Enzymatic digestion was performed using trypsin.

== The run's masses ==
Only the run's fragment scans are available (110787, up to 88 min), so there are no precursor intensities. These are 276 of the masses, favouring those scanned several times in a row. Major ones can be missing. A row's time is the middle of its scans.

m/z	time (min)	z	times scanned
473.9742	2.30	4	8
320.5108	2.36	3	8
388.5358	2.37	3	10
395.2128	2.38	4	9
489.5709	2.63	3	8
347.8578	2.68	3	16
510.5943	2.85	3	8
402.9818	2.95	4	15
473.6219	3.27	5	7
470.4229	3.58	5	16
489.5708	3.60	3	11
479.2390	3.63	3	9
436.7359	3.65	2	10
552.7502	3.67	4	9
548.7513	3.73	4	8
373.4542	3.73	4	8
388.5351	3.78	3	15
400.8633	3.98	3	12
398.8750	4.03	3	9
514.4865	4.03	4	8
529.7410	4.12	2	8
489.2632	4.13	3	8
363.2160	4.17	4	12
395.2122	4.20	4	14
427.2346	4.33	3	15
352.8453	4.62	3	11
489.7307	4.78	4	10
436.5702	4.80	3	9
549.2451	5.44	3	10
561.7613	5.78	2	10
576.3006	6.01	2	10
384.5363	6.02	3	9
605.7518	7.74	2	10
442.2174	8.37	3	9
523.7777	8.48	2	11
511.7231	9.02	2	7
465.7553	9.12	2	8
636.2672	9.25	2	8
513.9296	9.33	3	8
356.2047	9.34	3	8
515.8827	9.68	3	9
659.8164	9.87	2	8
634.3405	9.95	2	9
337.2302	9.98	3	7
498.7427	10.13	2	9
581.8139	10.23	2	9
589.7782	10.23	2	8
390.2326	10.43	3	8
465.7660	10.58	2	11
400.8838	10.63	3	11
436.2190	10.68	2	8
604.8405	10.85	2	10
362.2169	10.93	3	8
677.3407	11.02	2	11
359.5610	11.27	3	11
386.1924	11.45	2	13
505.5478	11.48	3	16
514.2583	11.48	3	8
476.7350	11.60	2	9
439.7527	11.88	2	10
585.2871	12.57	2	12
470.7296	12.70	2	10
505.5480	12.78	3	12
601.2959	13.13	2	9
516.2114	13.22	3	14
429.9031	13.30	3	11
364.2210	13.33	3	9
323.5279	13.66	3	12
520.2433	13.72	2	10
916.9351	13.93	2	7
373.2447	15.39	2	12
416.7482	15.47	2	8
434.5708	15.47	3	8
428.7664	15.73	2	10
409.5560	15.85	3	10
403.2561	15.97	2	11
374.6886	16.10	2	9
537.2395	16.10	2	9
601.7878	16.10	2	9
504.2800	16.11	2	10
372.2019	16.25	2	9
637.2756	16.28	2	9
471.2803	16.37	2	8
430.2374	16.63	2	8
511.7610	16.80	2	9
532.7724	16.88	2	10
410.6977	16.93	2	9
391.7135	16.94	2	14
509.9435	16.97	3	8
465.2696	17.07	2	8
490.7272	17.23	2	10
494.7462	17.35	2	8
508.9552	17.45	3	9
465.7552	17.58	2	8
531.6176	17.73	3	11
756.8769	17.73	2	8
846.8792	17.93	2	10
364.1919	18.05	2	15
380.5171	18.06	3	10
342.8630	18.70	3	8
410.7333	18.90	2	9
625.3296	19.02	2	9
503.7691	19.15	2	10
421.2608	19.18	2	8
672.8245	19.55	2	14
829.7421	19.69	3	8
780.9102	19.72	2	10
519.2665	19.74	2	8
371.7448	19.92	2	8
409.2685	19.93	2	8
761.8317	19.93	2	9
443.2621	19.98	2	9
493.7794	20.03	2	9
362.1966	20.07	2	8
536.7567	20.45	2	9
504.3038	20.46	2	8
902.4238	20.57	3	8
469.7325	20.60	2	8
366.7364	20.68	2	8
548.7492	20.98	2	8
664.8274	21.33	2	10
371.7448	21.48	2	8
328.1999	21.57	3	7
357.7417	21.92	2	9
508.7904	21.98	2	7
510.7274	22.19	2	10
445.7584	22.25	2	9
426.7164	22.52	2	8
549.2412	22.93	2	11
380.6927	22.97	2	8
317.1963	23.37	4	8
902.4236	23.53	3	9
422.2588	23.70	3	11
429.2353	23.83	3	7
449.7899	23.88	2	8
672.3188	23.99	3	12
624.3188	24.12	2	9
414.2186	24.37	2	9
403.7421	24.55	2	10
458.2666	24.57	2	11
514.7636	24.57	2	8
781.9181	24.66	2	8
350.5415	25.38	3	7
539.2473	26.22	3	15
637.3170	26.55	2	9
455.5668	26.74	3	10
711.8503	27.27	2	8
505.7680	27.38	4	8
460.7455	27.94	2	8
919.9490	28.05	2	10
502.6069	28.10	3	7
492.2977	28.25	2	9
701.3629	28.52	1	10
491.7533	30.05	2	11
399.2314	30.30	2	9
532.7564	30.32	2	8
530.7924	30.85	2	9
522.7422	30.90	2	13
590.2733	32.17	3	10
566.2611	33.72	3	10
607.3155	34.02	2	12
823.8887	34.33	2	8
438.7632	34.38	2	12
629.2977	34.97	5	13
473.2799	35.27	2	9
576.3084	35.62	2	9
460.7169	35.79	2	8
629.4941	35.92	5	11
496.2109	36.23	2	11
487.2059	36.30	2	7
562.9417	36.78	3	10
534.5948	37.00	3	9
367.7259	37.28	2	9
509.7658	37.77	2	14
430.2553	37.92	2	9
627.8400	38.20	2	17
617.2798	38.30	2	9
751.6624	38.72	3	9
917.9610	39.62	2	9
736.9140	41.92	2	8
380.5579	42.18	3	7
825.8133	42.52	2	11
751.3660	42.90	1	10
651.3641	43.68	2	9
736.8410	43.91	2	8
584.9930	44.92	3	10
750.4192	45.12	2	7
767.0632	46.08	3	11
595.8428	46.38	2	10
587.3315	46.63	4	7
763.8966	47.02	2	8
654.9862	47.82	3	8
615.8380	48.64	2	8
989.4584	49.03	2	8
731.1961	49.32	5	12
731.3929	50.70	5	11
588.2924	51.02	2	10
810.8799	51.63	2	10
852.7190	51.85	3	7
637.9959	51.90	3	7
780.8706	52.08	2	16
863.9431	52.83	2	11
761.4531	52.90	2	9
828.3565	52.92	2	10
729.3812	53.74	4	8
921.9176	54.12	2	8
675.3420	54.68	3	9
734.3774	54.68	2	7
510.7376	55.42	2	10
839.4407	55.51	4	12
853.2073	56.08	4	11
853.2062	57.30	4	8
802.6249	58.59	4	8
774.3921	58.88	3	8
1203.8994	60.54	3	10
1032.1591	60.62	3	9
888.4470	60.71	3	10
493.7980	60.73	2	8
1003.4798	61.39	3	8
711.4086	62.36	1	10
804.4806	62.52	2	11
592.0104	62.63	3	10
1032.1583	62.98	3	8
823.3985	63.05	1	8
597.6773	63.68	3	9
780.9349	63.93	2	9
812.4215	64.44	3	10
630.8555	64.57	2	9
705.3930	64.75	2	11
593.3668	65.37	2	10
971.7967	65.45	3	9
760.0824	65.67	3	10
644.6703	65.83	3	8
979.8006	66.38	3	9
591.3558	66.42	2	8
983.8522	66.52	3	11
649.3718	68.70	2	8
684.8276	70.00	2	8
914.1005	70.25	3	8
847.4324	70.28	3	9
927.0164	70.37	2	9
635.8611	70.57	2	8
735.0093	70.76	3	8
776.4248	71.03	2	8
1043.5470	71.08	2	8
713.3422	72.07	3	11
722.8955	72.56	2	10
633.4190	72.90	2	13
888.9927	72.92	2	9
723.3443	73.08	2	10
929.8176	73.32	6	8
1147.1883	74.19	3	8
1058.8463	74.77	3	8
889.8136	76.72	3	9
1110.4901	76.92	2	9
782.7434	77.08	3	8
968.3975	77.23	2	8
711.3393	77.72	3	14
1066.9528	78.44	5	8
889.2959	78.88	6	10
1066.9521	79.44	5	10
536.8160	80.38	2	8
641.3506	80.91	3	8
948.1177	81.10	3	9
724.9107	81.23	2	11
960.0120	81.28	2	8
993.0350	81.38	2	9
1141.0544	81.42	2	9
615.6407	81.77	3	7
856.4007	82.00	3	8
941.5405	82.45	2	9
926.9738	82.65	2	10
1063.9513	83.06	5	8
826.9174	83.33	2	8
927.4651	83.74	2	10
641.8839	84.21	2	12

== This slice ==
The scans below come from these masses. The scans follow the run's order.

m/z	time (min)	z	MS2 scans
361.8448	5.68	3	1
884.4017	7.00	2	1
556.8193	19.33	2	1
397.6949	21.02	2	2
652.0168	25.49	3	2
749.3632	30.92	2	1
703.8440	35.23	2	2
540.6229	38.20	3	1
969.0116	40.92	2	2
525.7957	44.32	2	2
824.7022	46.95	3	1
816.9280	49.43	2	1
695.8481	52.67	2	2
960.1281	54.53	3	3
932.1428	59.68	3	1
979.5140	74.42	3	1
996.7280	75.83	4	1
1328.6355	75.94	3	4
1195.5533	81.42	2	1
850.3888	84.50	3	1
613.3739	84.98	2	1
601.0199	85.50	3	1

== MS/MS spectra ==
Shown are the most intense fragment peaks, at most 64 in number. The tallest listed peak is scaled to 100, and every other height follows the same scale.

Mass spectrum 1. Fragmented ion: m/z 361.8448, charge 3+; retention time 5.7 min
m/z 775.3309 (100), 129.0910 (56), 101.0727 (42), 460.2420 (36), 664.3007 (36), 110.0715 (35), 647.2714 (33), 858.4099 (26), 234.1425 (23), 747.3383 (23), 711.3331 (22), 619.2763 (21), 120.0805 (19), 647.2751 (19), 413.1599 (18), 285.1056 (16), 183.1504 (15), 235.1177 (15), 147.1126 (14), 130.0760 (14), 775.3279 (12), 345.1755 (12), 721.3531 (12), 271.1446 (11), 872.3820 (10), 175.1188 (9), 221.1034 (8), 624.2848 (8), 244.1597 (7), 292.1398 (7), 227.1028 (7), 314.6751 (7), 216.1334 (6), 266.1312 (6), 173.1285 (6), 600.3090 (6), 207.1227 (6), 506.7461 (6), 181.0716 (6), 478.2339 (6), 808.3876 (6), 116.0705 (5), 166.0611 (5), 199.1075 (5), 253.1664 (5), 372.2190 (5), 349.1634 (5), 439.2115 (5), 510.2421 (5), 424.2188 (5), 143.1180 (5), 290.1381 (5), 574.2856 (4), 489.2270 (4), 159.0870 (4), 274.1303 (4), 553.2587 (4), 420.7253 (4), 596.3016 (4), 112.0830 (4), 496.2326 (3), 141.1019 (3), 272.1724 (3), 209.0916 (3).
Best hit: AGPHFNPESK 0.99
Explained peaks: 101.0727 = a2; 460.2420 = y4; 110.0715 = imm(H); 858.4099 = y7; 234.1425 = y2; 120.0805 = imm(F); 147.1126 = y1; 345.1755 = y3-H2O; 721.3531 = b7; 624.2848 = b6; 292.1398 = GPH internal; 216.1334 = y2-H2O; 506.7461 = y9++; 478.2339 = y8++; 439.2115 = GPHF internal; 510.2421 = b5; 574.2856 = y5; 496.2326 = PHFN internal

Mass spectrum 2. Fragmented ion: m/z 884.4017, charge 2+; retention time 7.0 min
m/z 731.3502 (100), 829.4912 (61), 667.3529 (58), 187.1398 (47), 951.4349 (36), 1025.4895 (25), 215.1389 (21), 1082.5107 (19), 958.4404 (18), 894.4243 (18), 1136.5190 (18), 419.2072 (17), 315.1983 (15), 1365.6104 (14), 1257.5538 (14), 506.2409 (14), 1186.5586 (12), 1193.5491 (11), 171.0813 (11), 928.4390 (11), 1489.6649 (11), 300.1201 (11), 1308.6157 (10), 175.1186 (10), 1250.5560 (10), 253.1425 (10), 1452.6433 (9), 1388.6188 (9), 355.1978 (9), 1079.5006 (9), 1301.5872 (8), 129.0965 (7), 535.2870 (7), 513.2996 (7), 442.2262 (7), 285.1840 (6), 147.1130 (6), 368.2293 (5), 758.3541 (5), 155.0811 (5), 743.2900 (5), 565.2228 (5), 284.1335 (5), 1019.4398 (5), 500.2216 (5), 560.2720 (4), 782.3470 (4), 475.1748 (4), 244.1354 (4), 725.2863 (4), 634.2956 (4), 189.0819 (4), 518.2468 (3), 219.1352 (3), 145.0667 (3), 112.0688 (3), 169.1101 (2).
Best hit: TITSDNGQGYPQSPM(ox)R 0.99
Explained peaks: 731.3502 = y6; 667.3529 = y6-CH4SO; 951.4349 = y8; 215.1389 = b2; 894.4243 = y7; 1136.5190 = y10; 419.2072 = y3; 506.2409 = y4; 1186.5586 = y11-CH4SO; 1489.6649 = y14-CH4SO; 175.1186 = y1; 1250.5560 = y11; 1388.6188 = y13-CH4SO; 1079.5006 = y9; 1301.5872 = y12-CH4SO; 1019.4398 = b10-H2O; 634.2956 = y5; 518.2468 = b5

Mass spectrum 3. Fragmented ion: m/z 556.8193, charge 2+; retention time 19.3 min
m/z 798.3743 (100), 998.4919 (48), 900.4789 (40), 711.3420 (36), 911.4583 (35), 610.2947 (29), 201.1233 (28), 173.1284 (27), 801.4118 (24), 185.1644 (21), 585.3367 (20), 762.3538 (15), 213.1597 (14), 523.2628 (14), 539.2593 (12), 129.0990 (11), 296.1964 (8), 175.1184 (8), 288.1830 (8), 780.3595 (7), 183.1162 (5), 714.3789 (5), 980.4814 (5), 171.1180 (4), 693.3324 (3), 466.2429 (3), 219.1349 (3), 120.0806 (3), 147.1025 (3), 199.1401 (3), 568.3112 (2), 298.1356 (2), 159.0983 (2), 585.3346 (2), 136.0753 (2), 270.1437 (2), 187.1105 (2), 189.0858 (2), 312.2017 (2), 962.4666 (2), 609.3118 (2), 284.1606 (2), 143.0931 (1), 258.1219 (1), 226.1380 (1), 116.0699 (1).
Best hit: IVVSEPAEIR 0.99
Explained peaks: 900.4789 = y8; 801.4118 = y7; 185.1644 = a2; 213.1597 = b2; 175.1184 = y1; 714.3789 = y6; 568.3112 = y5-NH3; 585.3346 = y5
Likely also present: ISISTSGGSFR, 2+, precursor 556.29. Ions: 201.1233 = b2; 466.2429 = y4; 523.2628 = y5; 610.2947 = y6; 711.3420 = y7; 798.3743 = y8; 911.4583 = y9; 998.4919 = y10

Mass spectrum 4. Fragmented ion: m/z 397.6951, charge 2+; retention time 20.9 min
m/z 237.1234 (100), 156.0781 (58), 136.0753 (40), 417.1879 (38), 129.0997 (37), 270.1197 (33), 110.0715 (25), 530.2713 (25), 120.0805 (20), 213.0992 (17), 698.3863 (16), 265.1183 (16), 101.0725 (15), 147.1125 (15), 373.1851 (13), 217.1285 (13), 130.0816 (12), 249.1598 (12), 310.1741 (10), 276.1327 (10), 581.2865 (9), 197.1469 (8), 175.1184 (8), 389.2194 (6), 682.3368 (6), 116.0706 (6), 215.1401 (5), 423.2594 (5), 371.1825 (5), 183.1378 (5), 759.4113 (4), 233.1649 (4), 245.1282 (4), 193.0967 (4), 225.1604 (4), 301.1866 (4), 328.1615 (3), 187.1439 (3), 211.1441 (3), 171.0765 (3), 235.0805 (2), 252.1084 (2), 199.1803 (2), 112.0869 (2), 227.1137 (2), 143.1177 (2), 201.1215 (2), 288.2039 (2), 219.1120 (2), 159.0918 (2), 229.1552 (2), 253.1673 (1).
Best hit: TYIFGGH 0.95
Explained peaks: 237.1234 = a2; 156.0781 = y1; 136.0753 = imm(Y); 417.1879 = y4; 270.1197 = y3; 110.0715 = imm(H); 530.2713 = y5; 120.0805 = imm(F); 213.0992 = y2; 265.1183 = b2; 252.1084 = y3-H2O

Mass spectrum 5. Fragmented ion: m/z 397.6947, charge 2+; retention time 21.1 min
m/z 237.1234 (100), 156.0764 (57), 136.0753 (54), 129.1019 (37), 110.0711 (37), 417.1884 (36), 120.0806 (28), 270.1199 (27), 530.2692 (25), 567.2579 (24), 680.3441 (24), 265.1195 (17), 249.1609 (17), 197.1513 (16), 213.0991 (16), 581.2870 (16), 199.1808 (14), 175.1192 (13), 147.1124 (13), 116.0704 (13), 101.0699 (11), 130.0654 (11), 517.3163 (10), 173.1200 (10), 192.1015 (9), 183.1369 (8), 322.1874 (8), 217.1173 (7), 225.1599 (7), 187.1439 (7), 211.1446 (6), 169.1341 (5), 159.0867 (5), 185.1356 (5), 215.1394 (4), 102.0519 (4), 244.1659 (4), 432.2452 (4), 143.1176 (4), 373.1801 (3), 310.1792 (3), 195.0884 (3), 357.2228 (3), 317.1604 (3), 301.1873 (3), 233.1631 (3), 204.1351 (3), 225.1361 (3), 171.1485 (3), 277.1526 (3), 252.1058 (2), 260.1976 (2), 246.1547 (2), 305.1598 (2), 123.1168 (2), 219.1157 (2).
Same precursor as scan 4 and at about the same time. Shared peaks include scan 4's b2, y1, y2, y3, y4 and y5.
Best hit: TYIFGGH 0.98
Explained peaks: 237.1234 = a2; 156.0764 = y1; 136.0753 = imm(Y); 110.0711 = imm(H); 417.1884 = y4; 120.0806 = imm(F); 270.1199 = y3; 530.2692 = y5; 265.1195 = b2; 249.1609 = YI-CO internal; 213.0991 = y2; 195.0884 = y2-H2O; 277.1526 = YI internal

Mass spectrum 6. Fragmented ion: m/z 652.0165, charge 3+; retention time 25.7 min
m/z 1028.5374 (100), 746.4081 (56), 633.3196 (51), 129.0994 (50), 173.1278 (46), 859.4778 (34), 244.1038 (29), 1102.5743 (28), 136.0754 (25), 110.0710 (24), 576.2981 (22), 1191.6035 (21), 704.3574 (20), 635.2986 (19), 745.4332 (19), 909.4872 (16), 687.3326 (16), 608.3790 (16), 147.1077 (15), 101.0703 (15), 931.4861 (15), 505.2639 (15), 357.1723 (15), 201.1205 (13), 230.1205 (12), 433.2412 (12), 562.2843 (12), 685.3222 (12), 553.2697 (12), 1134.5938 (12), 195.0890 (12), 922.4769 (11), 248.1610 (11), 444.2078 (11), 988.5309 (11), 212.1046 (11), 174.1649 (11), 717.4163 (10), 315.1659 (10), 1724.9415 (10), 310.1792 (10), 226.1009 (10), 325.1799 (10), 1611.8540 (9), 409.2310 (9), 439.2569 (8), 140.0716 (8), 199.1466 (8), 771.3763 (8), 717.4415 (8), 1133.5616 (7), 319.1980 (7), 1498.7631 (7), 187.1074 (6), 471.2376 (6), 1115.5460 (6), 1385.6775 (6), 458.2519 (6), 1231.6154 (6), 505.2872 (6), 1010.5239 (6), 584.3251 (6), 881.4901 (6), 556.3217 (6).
Best hit: QTILIGHYPAGVQAGEATK 0.99
Explained peaks: 1028.5374 = y11; 136.0754 = imm(Y); 110.0710 = imm(H); 576.2981 = y6; 1191.6035 = y12; 704.3574 = y7; 745.4332 = b7-H2O; 909.4872 = b8-NH3; 687.3326 = y7-NH3; 608.3790 = b6-H2O; 101.0703 = a1; 931.4861 = y10; 505.2639 = y5; 1134.5938 = b11-NH3; 195.0890 = GH internal; 248.1610 = y2; 212.1046 = b2-H2O; 1724.9415 = y17; 1611.8540 = y16; 439.2569 = b4-NH3; 319.1980 = y3; 1498.7631 = y15; 471.2376 = IGHY internal; 1385.6775 = y14; 1010.5239 = y11-H2O
Likely also present: SINELIAEGQTK, 2+, precursor 651.85. Ions: 315.1659 = b3; 433.2412 = y4; 444.2078 = b4; 562.2843 = y5; 633.3196 = y6; 746.4081 = y7; 988.5309 = y9; 1102.5743 = y10

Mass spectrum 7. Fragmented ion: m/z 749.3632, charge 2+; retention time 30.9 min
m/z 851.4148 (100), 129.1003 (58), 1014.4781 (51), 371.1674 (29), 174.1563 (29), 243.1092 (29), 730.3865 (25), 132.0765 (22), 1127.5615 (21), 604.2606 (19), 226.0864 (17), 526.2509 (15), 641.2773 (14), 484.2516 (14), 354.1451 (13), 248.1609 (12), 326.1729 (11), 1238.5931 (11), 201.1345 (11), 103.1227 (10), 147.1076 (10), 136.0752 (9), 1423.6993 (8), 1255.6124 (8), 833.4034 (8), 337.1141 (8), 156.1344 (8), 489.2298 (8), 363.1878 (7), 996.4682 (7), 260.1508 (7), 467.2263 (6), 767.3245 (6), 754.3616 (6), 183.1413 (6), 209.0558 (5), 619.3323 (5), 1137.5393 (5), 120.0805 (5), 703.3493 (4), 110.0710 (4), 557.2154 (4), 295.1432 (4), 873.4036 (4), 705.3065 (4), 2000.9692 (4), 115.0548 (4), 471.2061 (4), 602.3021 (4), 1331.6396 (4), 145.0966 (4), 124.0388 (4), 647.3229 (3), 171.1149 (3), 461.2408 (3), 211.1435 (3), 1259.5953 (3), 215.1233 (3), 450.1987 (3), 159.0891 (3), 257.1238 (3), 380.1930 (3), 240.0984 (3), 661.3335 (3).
Best hit: NQQLYPLDYDTK 0.99
Explained peaks: 851.4148 = y7; 1014.4781 = y8; 371.1674 = b3; 243.1092 = b2; 1127.5615 = y9; 604.2606 = PLDYD internal; 526.2509 = y4; 641.2773 = y5; 484.2516 = b4; 354.1451 = b3-NH3; 248.1609 = y2; 326.1729 = PLD internal; 1238.5931 = y10-NH3; 136.0752 = imm(Y); 1255.6124 = y10; 833.4034 = y7-H2O; 363.1878 = y3; 996.4682 = y8-H2O; 467.2263 = b4-NH3; 754.3616 = y6; 705.3065 = PLDYDT internal; 211.1435 = PL internal; 257.1238 = QQ internal

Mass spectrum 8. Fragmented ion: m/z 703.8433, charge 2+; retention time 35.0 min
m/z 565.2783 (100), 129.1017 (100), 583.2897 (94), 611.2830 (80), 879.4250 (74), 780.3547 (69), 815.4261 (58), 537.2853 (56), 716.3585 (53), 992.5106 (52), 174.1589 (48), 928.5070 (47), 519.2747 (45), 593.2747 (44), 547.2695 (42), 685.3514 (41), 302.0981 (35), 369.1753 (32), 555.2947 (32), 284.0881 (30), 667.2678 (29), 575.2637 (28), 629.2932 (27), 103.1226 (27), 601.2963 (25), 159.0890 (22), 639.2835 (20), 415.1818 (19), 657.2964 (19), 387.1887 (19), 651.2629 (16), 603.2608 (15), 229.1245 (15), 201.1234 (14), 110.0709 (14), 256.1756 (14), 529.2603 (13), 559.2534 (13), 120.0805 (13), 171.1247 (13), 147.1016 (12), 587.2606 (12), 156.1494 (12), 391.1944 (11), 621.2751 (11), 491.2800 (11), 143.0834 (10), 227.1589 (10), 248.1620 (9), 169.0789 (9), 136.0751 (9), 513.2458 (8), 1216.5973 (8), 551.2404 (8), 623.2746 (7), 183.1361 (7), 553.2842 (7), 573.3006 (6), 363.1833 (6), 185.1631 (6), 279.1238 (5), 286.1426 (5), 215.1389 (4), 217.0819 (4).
Best hit: EGDILVLM(ox)ESER 0.99
Explained peaks: 879.4250 = y7; 780.3547 = y6; 815.4261 = y7-CH4SO; 716.3585 = y6-CH4SO; 992.5106 = y8; 928.5070 = y8-CH4SO; 302.0981 = b3; 284.0881 = b3-H2O; 667.2678 = y5; 415.1818 = b4; 387.1887 = a4; 391.1944 = y3

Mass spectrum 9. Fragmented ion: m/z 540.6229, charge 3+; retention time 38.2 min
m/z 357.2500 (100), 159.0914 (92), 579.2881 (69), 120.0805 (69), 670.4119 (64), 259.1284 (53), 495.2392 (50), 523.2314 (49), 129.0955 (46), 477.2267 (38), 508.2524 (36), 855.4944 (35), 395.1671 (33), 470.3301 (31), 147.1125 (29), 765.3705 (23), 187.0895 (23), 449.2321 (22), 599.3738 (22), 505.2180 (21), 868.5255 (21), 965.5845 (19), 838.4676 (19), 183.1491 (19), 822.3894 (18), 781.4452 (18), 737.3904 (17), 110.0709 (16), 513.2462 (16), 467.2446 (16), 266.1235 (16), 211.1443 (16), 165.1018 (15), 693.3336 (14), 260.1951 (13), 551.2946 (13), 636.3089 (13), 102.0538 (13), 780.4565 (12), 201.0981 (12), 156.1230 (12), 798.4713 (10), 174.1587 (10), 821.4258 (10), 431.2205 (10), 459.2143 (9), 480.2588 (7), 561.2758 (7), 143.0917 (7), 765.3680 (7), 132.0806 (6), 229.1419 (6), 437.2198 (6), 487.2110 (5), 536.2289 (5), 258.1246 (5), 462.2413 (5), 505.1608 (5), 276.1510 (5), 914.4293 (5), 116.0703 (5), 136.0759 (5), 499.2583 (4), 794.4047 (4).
Best hit: AGHEIAWGQAELPLK 0.99
Explained peaks: 357.2500 = y3; 159.0914 = imm(W); 579.2881 = b6; 670.4119 = y6; 508.2524 = b5; 855.4944 = y8; 395.1671 = b4; 470.3301 = y4; 147.1125 = y1; 599.3738 = y5; 838.4676 = y8-NH3; 183.1491 = LP-CO internal; 822.3894 = b8; 781.4452 = y7-NH3; 110.0709 = imm(H); 266.1235 = b3; 211.1443 = LP internal; 260.1951 = y2; 551.2946 = a6; 102.0538 = imm(E); 780.4565 = y7-H2O; 798.4713 = y7; 480.2588 = a5; 561.2758 = b6-H2O; 765.3680 = b7; 258.1246 = AW internal

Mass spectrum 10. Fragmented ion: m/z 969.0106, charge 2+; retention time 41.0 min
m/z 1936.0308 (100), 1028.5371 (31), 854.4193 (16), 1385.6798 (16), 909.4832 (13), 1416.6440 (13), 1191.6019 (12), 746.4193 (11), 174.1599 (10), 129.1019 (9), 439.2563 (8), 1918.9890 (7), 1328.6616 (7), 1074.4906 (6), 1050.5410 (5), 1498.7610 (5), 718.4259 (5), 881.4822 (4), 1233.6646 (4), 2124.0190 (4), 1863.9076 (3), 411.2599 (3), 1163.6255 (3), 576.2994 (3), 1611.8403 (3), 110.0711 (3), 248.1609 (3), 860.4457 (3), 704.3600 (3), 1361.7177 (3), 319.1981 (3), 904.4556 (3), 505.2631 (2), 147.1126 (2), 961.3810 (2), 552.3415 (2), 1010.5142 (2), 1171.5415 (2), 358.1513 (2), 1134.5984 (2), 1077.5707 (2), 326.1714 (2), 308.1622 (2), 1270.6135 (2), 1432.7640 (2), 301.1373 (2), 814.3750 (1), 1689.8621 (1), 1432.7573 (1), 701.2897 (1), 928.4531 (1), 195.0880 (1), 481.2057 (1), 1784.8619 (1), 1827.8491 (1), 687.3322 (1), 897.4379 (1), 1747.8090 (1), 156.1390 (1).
Relative to scan 6, this peptide measures about 17.02 Da lighter. Shared peaks include scan 6's y5, y6, y7, y11, y12, y14, y15 and y16.
Best hit: (pyro)-QTILIGHYPAGVQAGEATK 0.99
Explained peaks: 1028.5371 = y11; 1385.6798 = y14; 909.4832 = b8; 1191.6019 = y12; 746.4193 = b7; 129.1019 = y1-H2O; 439.2563 = b4; 1328.6616 = y13; 1498.7610 = y15; 718.4259 = a7; 1233.6646 = b12; 411.2599 = a4; 576.2994 = y6; 1611.8403 = y16; 110.0711 = imm(H); 248.1609 = y2; 860.4457 = y9; 704.3600 = y7; 1361.7177 = b13; 319.1981 = y3; 505.2631 = y5; 147.1126 = y1; 552.3415 = b5; 358.1513 = GHY internal; 1134.5984 = b11; 1077.5707 = b10; 326.1714 = b3; 308.1622 = b3-H2O; 1689.8621 = b17; 1432.7573 = b14; 195.0880 = GH internal; 687.3322 = y7-NH3

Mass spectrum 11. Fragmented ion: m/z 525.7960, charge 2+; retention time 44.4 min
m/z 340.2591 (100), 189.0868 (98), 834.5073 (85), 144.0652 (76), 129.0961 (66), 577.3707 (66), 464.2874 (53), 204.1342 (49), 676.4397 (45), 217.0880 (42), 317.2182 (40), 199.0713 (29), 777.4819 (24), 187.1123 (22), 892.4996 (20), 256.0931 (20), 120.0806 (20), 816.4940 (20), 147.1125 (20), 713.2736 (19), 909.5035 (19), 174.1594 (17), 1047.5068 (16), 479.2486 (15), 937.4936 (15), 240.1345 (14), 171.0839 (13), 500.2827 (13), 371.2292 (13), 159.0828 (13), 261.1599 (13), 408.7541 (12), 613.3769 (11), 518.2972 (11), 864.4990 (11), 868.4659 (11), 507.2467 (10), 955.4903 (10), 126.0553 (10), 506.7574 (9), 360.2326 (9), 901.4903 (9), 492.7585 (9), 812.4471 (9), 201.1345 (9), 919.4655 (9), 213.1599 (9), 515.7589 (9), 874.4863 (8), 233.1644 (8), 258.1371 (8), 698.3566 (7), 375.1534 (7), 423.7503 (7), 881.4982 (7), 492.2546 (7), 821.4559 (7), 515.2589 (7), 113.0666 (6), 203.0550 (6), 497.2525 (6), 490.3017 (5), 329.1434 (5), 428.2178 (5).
Best hit: DTGTVLFLGK 0.99
Explained peaks: 189.0868 = a2; 834.5073 = y8; 577.3707 = y5; 464.2874 = y4; 204.1342 = y2; 676.4397 = y6; 317.2182 = y3; 199.0713 = b2-H2O; 777.4819 = y7; 256.0931 = b3-H2O; 120.0806 = imm(F); 816.4940 = y8-H2O; 147.1125 = y1; 371.2292 = GTVL internal; 261.1599 = LF internal; 408.7541 = y8-H2O++; 213.1599 = VL internal; 233.1644 = LF-CO internal; 375.1534 = b4

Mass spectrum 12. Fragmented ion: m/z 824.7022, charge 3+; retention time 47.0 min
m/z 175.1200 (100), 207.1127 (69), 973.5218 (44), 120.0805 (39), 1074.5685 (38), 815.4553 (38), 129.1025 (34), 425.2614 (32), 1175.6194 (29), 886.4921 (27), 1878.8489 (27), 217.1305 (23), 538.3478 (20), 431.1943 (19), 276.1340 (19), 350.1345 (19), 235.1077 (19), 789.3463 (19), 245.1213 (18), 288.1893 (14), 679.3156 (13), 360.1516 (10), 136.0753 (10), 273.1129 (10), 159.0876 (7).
Best hit: SFDPFADTGDDETTSANYIHIR 0.98
Explained peaks: 175.1200 = y1; 207.1127 = a2; 973.5218 = y8; 120.0805 = imm(F); 1074.5685 = y9; 815.4553 = y6; 425.2614 = y3; 1175.6194 = y10; 886.4921 = y7; 1878.8489 = y17; 538.3478 = y4; 431.1943 = DPFA internal; 350.1345 = b3; 235.1077 = b2; 136.0753 = imm(Y)

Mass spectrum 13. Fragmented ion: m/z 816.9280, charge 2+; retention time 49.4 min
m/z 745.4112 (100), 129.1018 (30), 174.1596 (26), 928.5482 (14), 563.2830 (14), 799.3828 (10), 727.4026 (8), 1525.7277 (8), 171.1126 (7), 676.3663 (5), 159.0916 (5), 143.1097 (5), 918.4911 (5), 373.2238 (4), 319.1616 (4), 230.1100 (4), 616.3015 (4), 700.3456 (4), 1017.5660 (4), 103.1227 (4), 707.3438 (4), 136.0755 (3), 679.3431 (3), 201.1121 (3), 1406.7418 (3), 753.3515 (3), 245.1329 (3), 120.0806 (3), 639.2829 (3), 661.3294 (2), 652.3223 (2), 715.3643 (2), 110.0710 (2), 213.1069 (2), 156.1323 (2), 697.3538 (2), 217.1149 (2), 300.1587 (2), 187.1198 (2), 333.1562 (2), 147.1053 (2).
Best hit: VAESTQVLELPFKGD 0.99
Explained peaks: 563.2830 = y5; 171.1126 = b2; 676.3663 = y6; 918.4911 = y8; 319.1616 = y3; 616.3015 = b6; 1017.5660 = y9; 120.0806 = imm(F); 715.3643 = b7; 697.3538 = b7-H2O; 300.1587 = b3

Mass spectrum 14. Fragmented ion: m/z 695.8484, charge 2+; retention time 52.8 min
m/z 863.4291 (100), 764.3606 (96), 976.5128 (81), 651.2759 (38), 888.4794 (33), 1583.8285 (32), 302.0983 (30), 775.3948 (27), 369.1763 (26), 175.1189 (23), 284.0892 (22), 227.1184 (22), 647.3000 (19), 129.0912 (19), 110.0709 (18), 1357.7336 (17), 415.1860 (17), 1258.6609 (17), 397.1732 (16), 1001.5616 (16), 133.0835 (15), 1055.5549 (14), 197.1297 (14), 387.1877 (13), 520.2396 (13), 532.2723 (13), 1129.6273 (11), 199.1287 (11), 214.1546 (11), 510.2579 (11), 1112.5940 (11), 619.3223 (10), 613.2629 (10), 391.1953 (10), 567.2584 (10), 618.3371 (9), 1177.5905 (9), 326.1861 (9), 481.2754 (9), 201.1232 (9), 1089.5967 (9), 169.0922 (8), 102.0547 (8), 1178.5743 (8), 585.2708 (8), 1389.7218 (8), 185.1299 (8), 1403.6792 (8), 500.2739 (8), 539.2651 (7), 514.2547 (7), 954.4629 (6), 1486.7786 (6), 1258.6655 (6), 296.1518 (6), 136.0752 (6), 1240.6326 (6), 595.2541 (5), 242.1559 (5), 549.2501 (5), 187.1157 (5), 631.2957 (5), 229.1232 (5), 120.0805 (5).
Compared with scan 8, this peptide measures about 15.99 Da lighter. The peaks in common include that scan's b3, b4 and y3. Moved by the same mass: that scan's y5 to 651.2759, y6 to 764.3606, y7 to 863.4291, y8 to 976.5128.
Best hit: EGDILVLMESER 0.99
Explained peaks: 863.4291 = y7; 764.3606 = y6; 976.5128 = y8; 651.2759 = y5; 302.0983 = b3; 175.1189 = y1; 284.0892 = b3-H2O; 415.1860 = b4; 397.1732 = b4-H2O; 387.1877 = a4; 520.2396 = y4; 510.2579 = b5-H2O; 391.1953 = y3; 1089.5967 = y9; 102.0547 = a1

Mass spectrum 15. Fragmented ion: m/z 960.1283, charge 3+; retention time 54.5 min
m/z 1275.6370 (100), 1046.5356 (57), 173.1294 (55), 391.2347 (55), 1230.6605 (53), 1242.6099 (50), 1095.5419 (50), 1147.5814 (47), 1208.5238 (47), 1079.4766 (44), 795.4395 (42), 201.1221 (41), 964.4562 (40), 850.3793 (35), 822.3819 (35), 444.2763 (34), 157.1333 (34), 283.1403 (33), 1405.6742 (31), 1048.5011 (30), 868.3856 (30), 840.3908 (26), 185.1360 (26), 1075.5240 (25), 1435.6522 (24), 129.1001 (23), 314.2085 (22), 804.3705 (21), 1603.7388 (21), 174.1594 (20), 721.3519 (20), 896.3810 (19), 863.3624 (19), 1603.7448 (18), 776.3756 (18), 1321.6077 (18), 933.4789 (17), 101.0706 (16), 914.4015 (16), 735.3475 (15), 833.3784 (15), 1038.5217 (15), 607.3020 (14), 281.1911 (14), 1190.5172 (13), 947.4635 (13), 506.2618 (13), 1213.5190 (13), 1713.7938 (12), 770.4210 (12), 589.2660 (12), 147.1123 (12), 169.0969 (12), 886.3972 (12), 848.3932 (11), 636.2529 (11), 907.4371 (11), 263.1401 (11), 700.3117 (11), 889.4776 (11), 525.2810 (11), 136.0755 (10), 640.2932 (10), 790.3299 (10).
Best hit: TVLVYGHYDVQPANLEDGWNTDPFK 0.99
Explained peaks: 1275.6370 = b11; 173.1294 = a2; 391.2347 = y3; 1147.5814 = b10; 1208.5238 = y10; 1079.4766 = y9; 201.1221 = b2; 964.4562 = y8; 283.1403 = PAN internal; 1048.5011 = b9; 1435.6522 = y12; 314.2085 = b3; 1603.7388 = y14; 721.3519 = y6; 1321.6077 = y11; 933.4789 = b8; 101.0706 = imm(Q); 1190.5172 = y10-H2O; 506.2618 = y4; 1713.7938 = y15-H2O; 770.4210 = b7; 147.1123 = y1; 169.0969 = PA internal; 907.4371 = y7; 263.1401 = VY internal; 136.0755 = imm(Y); 640.2932 = PANLED internal

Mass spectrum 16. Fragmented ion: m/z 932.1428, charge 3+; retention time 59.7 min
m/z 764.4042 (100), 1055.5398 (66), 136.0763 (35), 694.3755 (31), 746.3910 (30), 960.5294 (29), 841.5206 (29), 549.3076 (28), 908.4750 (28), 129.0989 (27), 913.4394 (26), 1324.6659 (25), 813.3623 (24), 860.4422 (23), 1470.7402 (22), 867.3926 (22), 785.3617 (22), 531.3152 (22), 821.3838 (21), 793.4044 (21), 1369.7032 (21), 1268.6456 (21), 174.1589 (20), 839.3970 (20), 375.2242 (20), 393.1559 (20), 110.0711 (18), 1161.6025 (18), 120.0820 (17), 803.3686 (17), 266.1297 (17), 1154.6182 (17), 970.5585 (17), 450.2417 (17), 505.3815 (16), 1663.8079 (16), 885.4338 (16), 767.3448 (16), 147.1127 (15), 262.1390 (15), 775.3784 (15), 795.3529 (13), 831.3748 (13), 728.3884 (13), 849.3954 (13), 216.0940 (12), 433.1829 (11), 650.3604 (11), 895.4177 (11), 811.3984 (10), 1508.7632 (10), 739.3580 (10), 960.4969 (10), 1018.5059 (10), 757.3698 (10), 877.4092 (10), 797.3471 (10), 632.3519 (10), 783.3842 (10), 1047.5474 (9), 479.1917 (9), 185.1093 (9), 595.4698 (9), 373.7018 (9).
Best hit: HQLAVTNPVSNYTTNVFDVYGVIDK 0.99
Explained peaks: 764.4042 = b7; 1055.5398 = y9; 136.0763 = imm(Y); 694.3755 = y6; 746.3910 = b7-H2O; 960.5294 = b9; 549.3076 = b5; 908.4750 = y8; 1324.6659 = b12; 1470.7402 = y13; 531.3152 = y5; 1369.7032 = y12; 1268.6456 = y11; 375.2242 = y3; 110.0711 = imm(H); 1161.6025 = b11; 120.0820 = imm(F); 266.1297 = b2; 1154.6182 = y10; 450.2417 = b4; 147.1127 = y1; 262.1390 = y2; 650.3604 = b6; 1508.7632 = b14-H2O; 632.3519 = b6-H2O; 1047.5474 = b10; 373.7018 = b7-H2O++

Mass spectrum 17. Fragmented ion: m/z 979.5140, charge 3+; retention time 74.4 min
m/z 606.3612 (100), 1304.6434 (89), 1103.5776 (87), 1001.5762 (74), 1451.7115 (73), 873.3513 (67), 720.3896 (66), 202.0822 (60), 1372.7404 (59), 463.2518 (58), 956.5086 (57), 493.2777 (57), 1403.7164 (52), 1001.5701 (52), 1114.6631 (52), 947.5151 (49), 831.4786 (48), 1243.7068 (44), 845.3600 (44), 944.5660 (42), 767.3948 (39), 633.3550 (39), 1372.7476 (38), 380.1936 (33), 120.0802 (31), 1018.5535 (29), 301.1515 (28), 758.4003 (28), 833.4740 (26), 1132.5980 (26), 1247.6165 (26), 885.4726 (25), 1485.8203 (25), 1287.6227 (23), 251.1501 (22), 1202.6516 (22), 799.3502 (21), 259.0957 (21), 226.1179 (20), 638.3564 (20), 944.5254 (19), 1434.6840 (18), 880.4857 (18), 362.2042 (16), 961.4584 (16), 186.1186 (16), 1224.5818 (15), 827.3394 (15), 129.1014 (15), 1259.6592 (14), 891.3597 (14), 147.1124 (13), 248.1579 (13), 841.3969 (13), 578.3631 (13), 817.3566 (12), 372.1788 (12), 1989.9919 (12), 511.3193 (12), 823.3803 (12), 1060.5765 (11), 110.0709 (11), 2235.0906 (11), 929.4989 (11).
Best hit: LHEILPQLGIEEIFGDNANLSGITNTK 0.99
Explained peaks: 606.3612 = b5; 1304.6434 = y13; 1001.5762 = b9; 1451.7115 = y14; 720.3896 = y7; 463.2518 = y4; 493.2777 = b4; 1403.7164 = y26-NH3++; 1114.6631 = b10; 947.5151 = y9; 831.4786 = b7; 1243.7068 = b11; 944.5660 = b8; 633.3550 = y6; 1372.7476 = b12; 380.1936 = b3; 120.0802 = imm(F); 1018.5535 = y10; 833.4740 = y8; 1132.5980 = y11; 1247.6165 = y12; 1485.8203 = b13; 1287.6227 = y13-NH3; 251.1501 = b2; 226.1179 = PQ internal; 1434.6840 = y14-NH3; 362.2042 = y3; 129.1014 = y1-H2O; 147.1124 = y1; 248.1579 = y2; 578.3631 = a5; 372.1788 = IEE internal; 110.0709 = imm(H); 929.4989 = y9-H2O

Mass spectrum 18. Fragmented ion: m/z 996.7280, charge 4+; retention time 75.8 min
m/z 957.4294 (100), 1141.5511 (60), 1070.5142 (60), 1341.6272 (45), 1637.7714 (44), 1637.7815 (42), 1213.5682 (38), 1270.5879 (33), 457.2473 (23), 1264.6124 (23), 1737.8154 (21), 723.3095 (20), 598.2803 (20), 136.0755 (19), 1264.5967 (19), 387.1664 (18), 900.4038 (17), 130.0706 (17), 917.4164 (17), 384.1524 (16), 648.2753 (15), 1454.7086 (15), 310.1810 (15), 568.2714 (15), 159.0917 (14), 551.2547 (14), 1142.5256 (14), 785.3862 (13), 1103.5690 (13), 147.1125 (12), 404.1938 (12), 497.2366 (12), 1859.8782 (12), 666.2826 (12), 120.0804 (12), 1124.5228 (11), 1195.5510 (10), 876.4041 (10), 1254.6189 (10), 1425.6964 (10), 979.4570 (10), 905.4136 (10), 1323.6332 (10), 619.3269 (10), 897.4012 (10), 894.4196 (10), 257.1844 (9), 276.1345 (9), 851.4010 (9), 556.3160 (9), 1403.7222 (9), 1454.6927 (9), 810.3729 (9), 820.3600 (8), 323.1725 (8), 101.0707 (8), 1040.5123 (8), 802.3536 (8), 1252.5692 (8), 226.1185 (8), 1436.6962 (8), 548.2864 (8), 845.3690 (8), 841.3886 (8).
Best hit: QFQFDGPPPQAGAIYANGWSITPDGNLAIGDNDVFYK 0.99
Explained peaks: 957.4294 = y8; 1141.5511 = y10; 1070.5142 = y9; 1341.6272 = b13; 1637.7815 = y15; 1213.5682 = b11; 1270.5879 = b12; 457.2473 = y3; 723.3095 = b6; 136.0755 = imm(Y); 387.1664 = b3-NH3; 900.4038 = y7; 917.4164 = b8; 384.1524 = PDGN internal; 648.2753 = b5-H2O; 1454.7086 = b14; 310.1810 = y2; 568.2714 = PDGNLA internal; 159.0917 = imm(W); 551.2547 = b4; 1142.5256 = b10; 785.3862 = y6; 147.1125 = y1; 404.1938 = b3; 497.2366 = PDGNL internal; 1859.8782 = b18; 666.2826 = b5; 120.0804 = imm(F); 1124.5228 = b10-H2O; 1195.5510 = b11-H2O; 1254.6189 = y11; 1425.6964 = y13; 1323.6332 = b13-H2O; 276.1345 = b2; 556.3160 = y4; 810.3729 = y15-H2O++; 820.3600 = b7; 323.1725 = PPQ internal; 101.0707 = a1; 802.3536 = b7-H2O; 1252.5692 = b12-H2O; 226.1185 = PQ internal; 1436.6962 = b14-H2O; 548.2864 = PPPQAG internal

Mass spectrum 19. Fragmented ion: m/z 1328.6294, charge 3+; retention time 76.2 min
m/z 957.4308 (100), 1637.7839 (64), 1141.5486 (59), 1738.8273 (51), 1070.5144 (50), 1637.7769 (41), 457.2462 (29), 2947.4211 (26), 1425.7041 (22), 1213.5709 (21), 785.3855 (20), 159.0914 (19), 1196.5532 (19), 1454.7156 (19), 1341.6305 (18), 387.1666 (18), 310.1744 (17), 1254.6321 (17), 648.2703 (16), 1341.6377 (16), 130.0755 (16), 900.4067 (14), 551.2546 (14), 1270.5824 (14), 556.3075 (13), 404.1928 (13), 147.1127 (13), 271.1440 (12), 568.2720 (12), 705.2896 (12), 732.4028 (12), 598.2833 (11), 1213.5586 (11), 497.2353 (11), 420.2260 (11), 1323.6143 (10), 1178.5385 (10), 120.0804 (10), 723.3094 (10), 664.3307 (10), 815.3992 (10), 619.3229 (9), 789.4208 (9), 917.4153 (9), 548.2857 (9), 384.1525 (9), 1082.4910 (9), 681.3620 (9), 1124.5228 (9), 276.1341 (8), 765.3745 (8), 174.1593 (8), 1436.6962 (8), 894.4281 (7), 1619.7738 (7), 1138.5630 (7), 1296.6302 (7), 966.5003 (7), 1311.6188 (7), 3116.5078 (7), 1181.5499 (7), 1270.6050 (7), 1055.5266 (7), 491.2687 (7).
The same neutral mass as scan 18, at another charge and at about the same time. The peaks in common include that scan's y6, y7, y8, y9, y10, y11, y13 and y15.
Best hit: QFQFDGPPPQAGAIYANGWSITPDGNLAIGDNDVFYK 0.99
Explained peaks: 957.4308 = y8; 1637.7839 = y15; 1141.5486 = y10; 1738.8273 = y16; 1070.5144 = y9; 457.2462 = y3; 1425.7041 = y13; 785.3855 = y6; 159.0914 = imm(W); 1196.5532 = b11-NH3; 1454.7156 = b14; 1341.6305 = b13; 387.1666 = b3-NH3; 310.1744 = y2; 1254.6321 = y11; 648.2703 = b5-H2O; 900.4067 = y7; 551.2546 = b4; 1270.5824 = b12; 556.3075 = y4; 404.1928 = b3; 147.1127 = y1; 568.2720 = PDGNLA internal; 705.2896 = b6-H2O; 1213.5586 = b11; 497.2353 = PDGNL internal; 420.2260 = PPPQ internal; 1323.6143 = b13-H2O; 120.0804 = imm(F); 723.3094 = b6; 917.4153 = b8; 548.2857 = PPPQAG internal; 384.1525 = PDGN internal; 1124.5228 = b10-H2O; 276.1341 = b2; 1436.6962 = b14-H2O; 1619.7738 = y15-H2O

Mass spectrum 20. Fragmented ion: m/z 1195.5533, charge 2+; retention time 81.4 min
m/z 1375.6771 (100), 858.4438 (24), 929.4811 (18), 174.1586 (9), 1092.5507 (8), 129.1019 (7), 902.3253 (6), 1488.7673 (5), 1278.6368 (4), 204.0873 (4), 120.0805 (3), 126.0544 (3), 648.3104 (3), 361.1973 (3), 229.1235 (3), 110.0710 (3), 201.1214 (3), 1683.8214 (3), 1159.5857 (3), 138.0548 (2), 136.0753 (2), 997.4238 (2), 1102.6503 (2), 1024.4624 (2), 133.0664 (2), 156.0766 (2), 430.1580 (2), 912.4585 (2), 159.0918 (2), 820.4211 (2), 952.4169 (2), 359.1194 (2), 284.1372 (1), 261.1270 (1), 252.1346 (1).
Best hit: DLADNEDEIPWYAPLTGEWR 0.90
Explained peaks: 1375.6771 = y11; 858.4438 = y7; 929.4811 = y8; 1092.5507 = y9; 902.3253 = b8; 1488.7673 = y12; 1278.6368 = y10; 648.3104 = y5; 361.1973 = y2; 201.1214 = a2; 136.0753 = imm(Y); 997.4238 = b9-H2O; 430.1580 = ADNE internal; 912.4585 = y8-NH3; 159.0918 = imm(W); 359.1194 = DNE internal; 284.1372 = PW internal

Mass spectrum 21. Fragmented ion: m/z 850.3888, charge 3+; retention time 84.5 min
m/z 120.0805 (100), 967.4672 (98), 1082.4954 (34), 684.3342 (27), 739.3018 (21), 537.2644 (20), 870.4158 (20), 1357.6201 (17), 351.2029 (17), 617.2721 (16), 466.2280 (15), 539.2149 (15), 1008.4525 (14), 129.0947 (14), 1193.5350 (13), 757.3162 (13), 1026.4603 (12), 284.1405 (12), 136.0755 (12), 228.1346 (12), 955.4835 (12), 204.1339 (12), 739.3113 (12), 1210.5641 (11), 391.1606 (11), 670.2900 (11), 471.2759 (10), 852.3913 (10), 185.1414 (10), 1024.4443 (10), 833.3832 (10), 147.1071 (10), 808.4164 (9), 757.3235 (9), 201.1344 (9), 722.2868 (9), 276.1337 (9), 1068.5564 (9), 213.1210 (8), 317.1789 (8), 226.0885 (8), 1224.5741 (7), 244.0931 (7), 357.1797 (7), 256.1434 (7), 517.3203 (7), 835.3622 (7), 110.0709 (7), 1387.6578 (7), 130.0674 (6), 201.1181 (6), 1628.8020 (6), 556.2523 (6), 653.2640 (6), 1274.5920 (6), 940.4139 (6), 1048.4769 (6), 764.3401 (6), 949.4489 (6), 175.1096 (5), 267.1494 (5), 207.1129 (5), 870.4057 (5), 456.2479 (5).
Best hit: QNQNANSLSSFFQDPWFADFGK via the M+1 peak 0.99
Explained peaks: 120.0805 = imm(F); 967.4672 = y8; 1082.4954 = y9; 684.3342 = y6; 537.2644 = y5; 870.4158 = y7; 1357.6201 = y11; 351.2029 = y3; 617.2721 = PWFAD internal; 466.2280 = y4; 539.2149 = b5-NH3; 1193.5350 = y10-NH3; 1026.4603 = b10-H2O; 284.1405 = PW internal; 204.1339 = y2; 739.3113 = b7-H2O; 1210.5641 = y10; 391.1606 = FQD internal; 670.2900 = b6; 852.3913 = b8-H2O; 757.3235 = b7; 276.1337 = FQ internal; 244.0931 = QD internal; 256.1434 = PW-CO internal; 556.2523 = b5; 653.2640 = b6-NH3; 940.4139 = b9-NH3; 764.3401 = PWFADF internal; 949.4489 = y8-H2O; 870.4057 = b8

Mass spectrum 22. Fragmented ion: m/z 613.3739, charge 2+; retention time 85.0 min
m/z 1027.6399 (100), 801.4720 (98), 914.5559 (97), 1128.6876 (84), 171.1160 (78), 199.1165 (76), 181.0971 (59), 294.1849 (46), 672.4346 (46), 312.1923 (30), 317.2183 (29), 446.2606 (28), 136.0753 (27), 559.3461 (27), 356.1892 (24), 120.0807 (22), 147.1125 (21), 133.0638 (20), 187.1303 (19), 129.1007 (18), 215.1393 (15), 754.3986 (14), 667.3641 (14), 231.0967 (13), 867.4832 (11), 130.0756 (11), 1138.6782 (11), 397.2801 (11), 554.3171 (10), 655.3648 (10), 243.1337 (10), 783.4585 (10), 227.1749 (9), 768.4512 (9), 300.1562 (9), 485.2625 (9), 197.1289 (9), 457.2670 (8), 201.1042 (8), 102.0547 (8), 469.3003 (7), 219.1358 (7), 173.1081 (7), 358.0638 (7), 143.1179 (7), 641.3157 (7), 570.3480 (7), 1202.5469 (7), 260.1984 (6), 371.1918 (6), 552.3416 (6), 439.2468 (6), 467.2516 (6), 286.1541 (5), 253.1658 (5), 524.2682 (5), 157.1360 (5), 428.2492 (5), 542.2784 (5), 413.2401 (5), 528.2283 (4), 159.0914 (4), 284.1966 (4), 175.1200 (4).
Best hit: PTLIELLEGLK 0.99
Explained peaks: 1027.6399 = y9; 801.4720 = y7; 914.5559 = y8; 1128.6876 = y10; 181.0971 = b2-H2O; 294.1849 = b3-H2O; 672.4346 = y6; 312.1923 = b3; 317.2183 = y3; 446.2606 = y4; 559.3461 = y5; 147.1125 = y1; 129.1007 = y1-H2O; 215.1393 = TL internal; 554.3171 = b5; 243.1337 = IE internal; 783.4585 = y7-H2O; 227.1749 = LI internal; 300.1562 = LEG internal; 485.2625 = ELLE internal; 197.1289 = TL-H2O internal; 457.2670 = TLIE internal; 102.0547 = imm(E); 469.3003 = LIEL internal; 260.1984 = y2; 428.2492 = y4-H2O; 413.2401 = LLEG internal; 284.1966 = a3

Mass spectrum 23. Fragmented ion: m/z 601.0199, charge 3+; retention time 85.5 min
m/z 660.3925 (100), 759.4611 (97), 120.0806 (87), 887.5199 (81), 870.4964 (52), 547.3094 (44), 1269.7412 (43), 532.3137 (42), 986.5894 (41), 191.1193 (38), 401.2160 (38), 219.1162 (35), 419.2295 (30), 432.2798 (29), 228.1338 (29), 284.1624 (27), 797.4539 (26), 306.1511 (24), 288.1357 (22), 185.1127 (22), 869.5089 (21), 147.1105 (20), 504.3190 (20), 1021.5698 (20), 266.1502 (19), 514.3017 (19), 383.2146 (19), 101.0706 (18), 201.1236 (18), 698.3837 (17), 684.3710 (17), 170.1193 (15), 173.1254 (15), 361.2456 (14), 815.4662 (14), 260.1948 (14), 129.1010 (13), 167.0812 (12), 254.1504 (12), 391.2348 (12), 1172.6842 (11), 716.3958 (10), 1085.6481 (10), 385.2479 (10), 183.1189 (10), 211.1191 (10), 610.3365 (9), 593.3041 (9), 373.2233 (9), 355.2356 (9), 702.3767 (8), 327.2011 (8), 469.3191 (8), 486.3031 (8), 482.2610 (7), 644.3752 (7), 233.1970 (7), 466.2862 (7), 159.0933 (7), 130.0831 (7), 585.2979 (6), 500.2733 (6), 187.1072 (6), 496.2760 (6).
Best hit: FASLIPSVVQVLDATIK 0.99
Explained peaks: 660.3925 = y6; 759.4611 = y7; 120.0806 = imm(F); 887.5199 = y8; 870.4964 = y8-NH3; 547.3094 = y5; 1269.7412 = y12; 532.3137 = b5; 986.5894 = y9; 191.1193 = a2; 401.2160 = b4-H2O; 219.1162 = b2; 419.2295 = b4; 432.2798 = y4; 228.1338 = VQ internal; 284.1624 = PSV internal; 797.4539 = b8-H2O; 288.1357 = b3-H2O; 869.5089 = y8-H2O; 147.1105 = y1; 504.3190 = a5; 266.1502 = PSV-H2O internal; 514.3017 = b5-H2O; 101.0706 = imm(Q); 201.1236 = SL internal; 698.3837 = b7-H2O; 361.2456 = y3; 815.4662 = b8; 260.1948 = y2; 129.1010 = y1-H2O; 391.2348 = a4; 1172.6842 = y11; 716.3958 = b7; 1085.6481 = y10; 327.2011 = VVQ internal; 187.1072 = SV internal

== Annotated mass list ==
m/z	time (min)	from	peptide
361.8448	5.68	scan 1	AGPHFNPESK
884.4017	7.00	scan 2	TITSDNGQGYPQSPM(ox)R
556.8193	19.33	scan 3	IVVSEPAEIR
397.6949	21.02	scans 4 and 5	TYIFGGH
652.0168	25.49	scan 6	QTILIGHYPAGVQAGEATK
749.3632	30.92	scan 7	NQQLYPLDYDTK
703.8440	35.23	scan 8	EGDILVLM(ox)ESER
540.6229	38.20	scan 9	AGHEIAWGQAELPLK
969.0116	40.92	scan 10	(pyro)-QTILIGHYPAGVQAGEATK
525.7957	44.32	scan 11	DTGTVLFLGK
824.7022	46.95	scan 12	SFDPFADTGDDETTSANYIHIR
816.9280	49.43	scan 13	VAESTQVLELPFKGD
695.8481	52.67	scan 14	EGDILVLMESER
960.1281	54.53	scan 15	TVLVYGHYDVQPANLEDGWNTDPFK
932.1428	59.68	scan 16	HQLAVTNPVSNYTTNVFDVYGVIDK
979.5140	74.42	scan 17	LHEILPQLGIEEIFGDNANLSGITNTK
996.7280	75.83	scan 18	QFQFDGPPPQAGAIYANGWSITPDGNLAIGDNDVFYK
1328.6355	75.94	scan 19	QFQFDGPPPQAGAIYANGWSITPDGNLAIGDNDVFYK
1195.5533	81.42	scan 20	DLADNEDEIPWYAPLTGEWR
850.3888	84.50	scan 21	QNQNANSLSSFFQDPWFADFGK via the M+1 peak
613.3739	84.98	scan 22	PTLIELLEGLK
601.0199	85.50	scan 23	FASLIPSVVQVLDATIK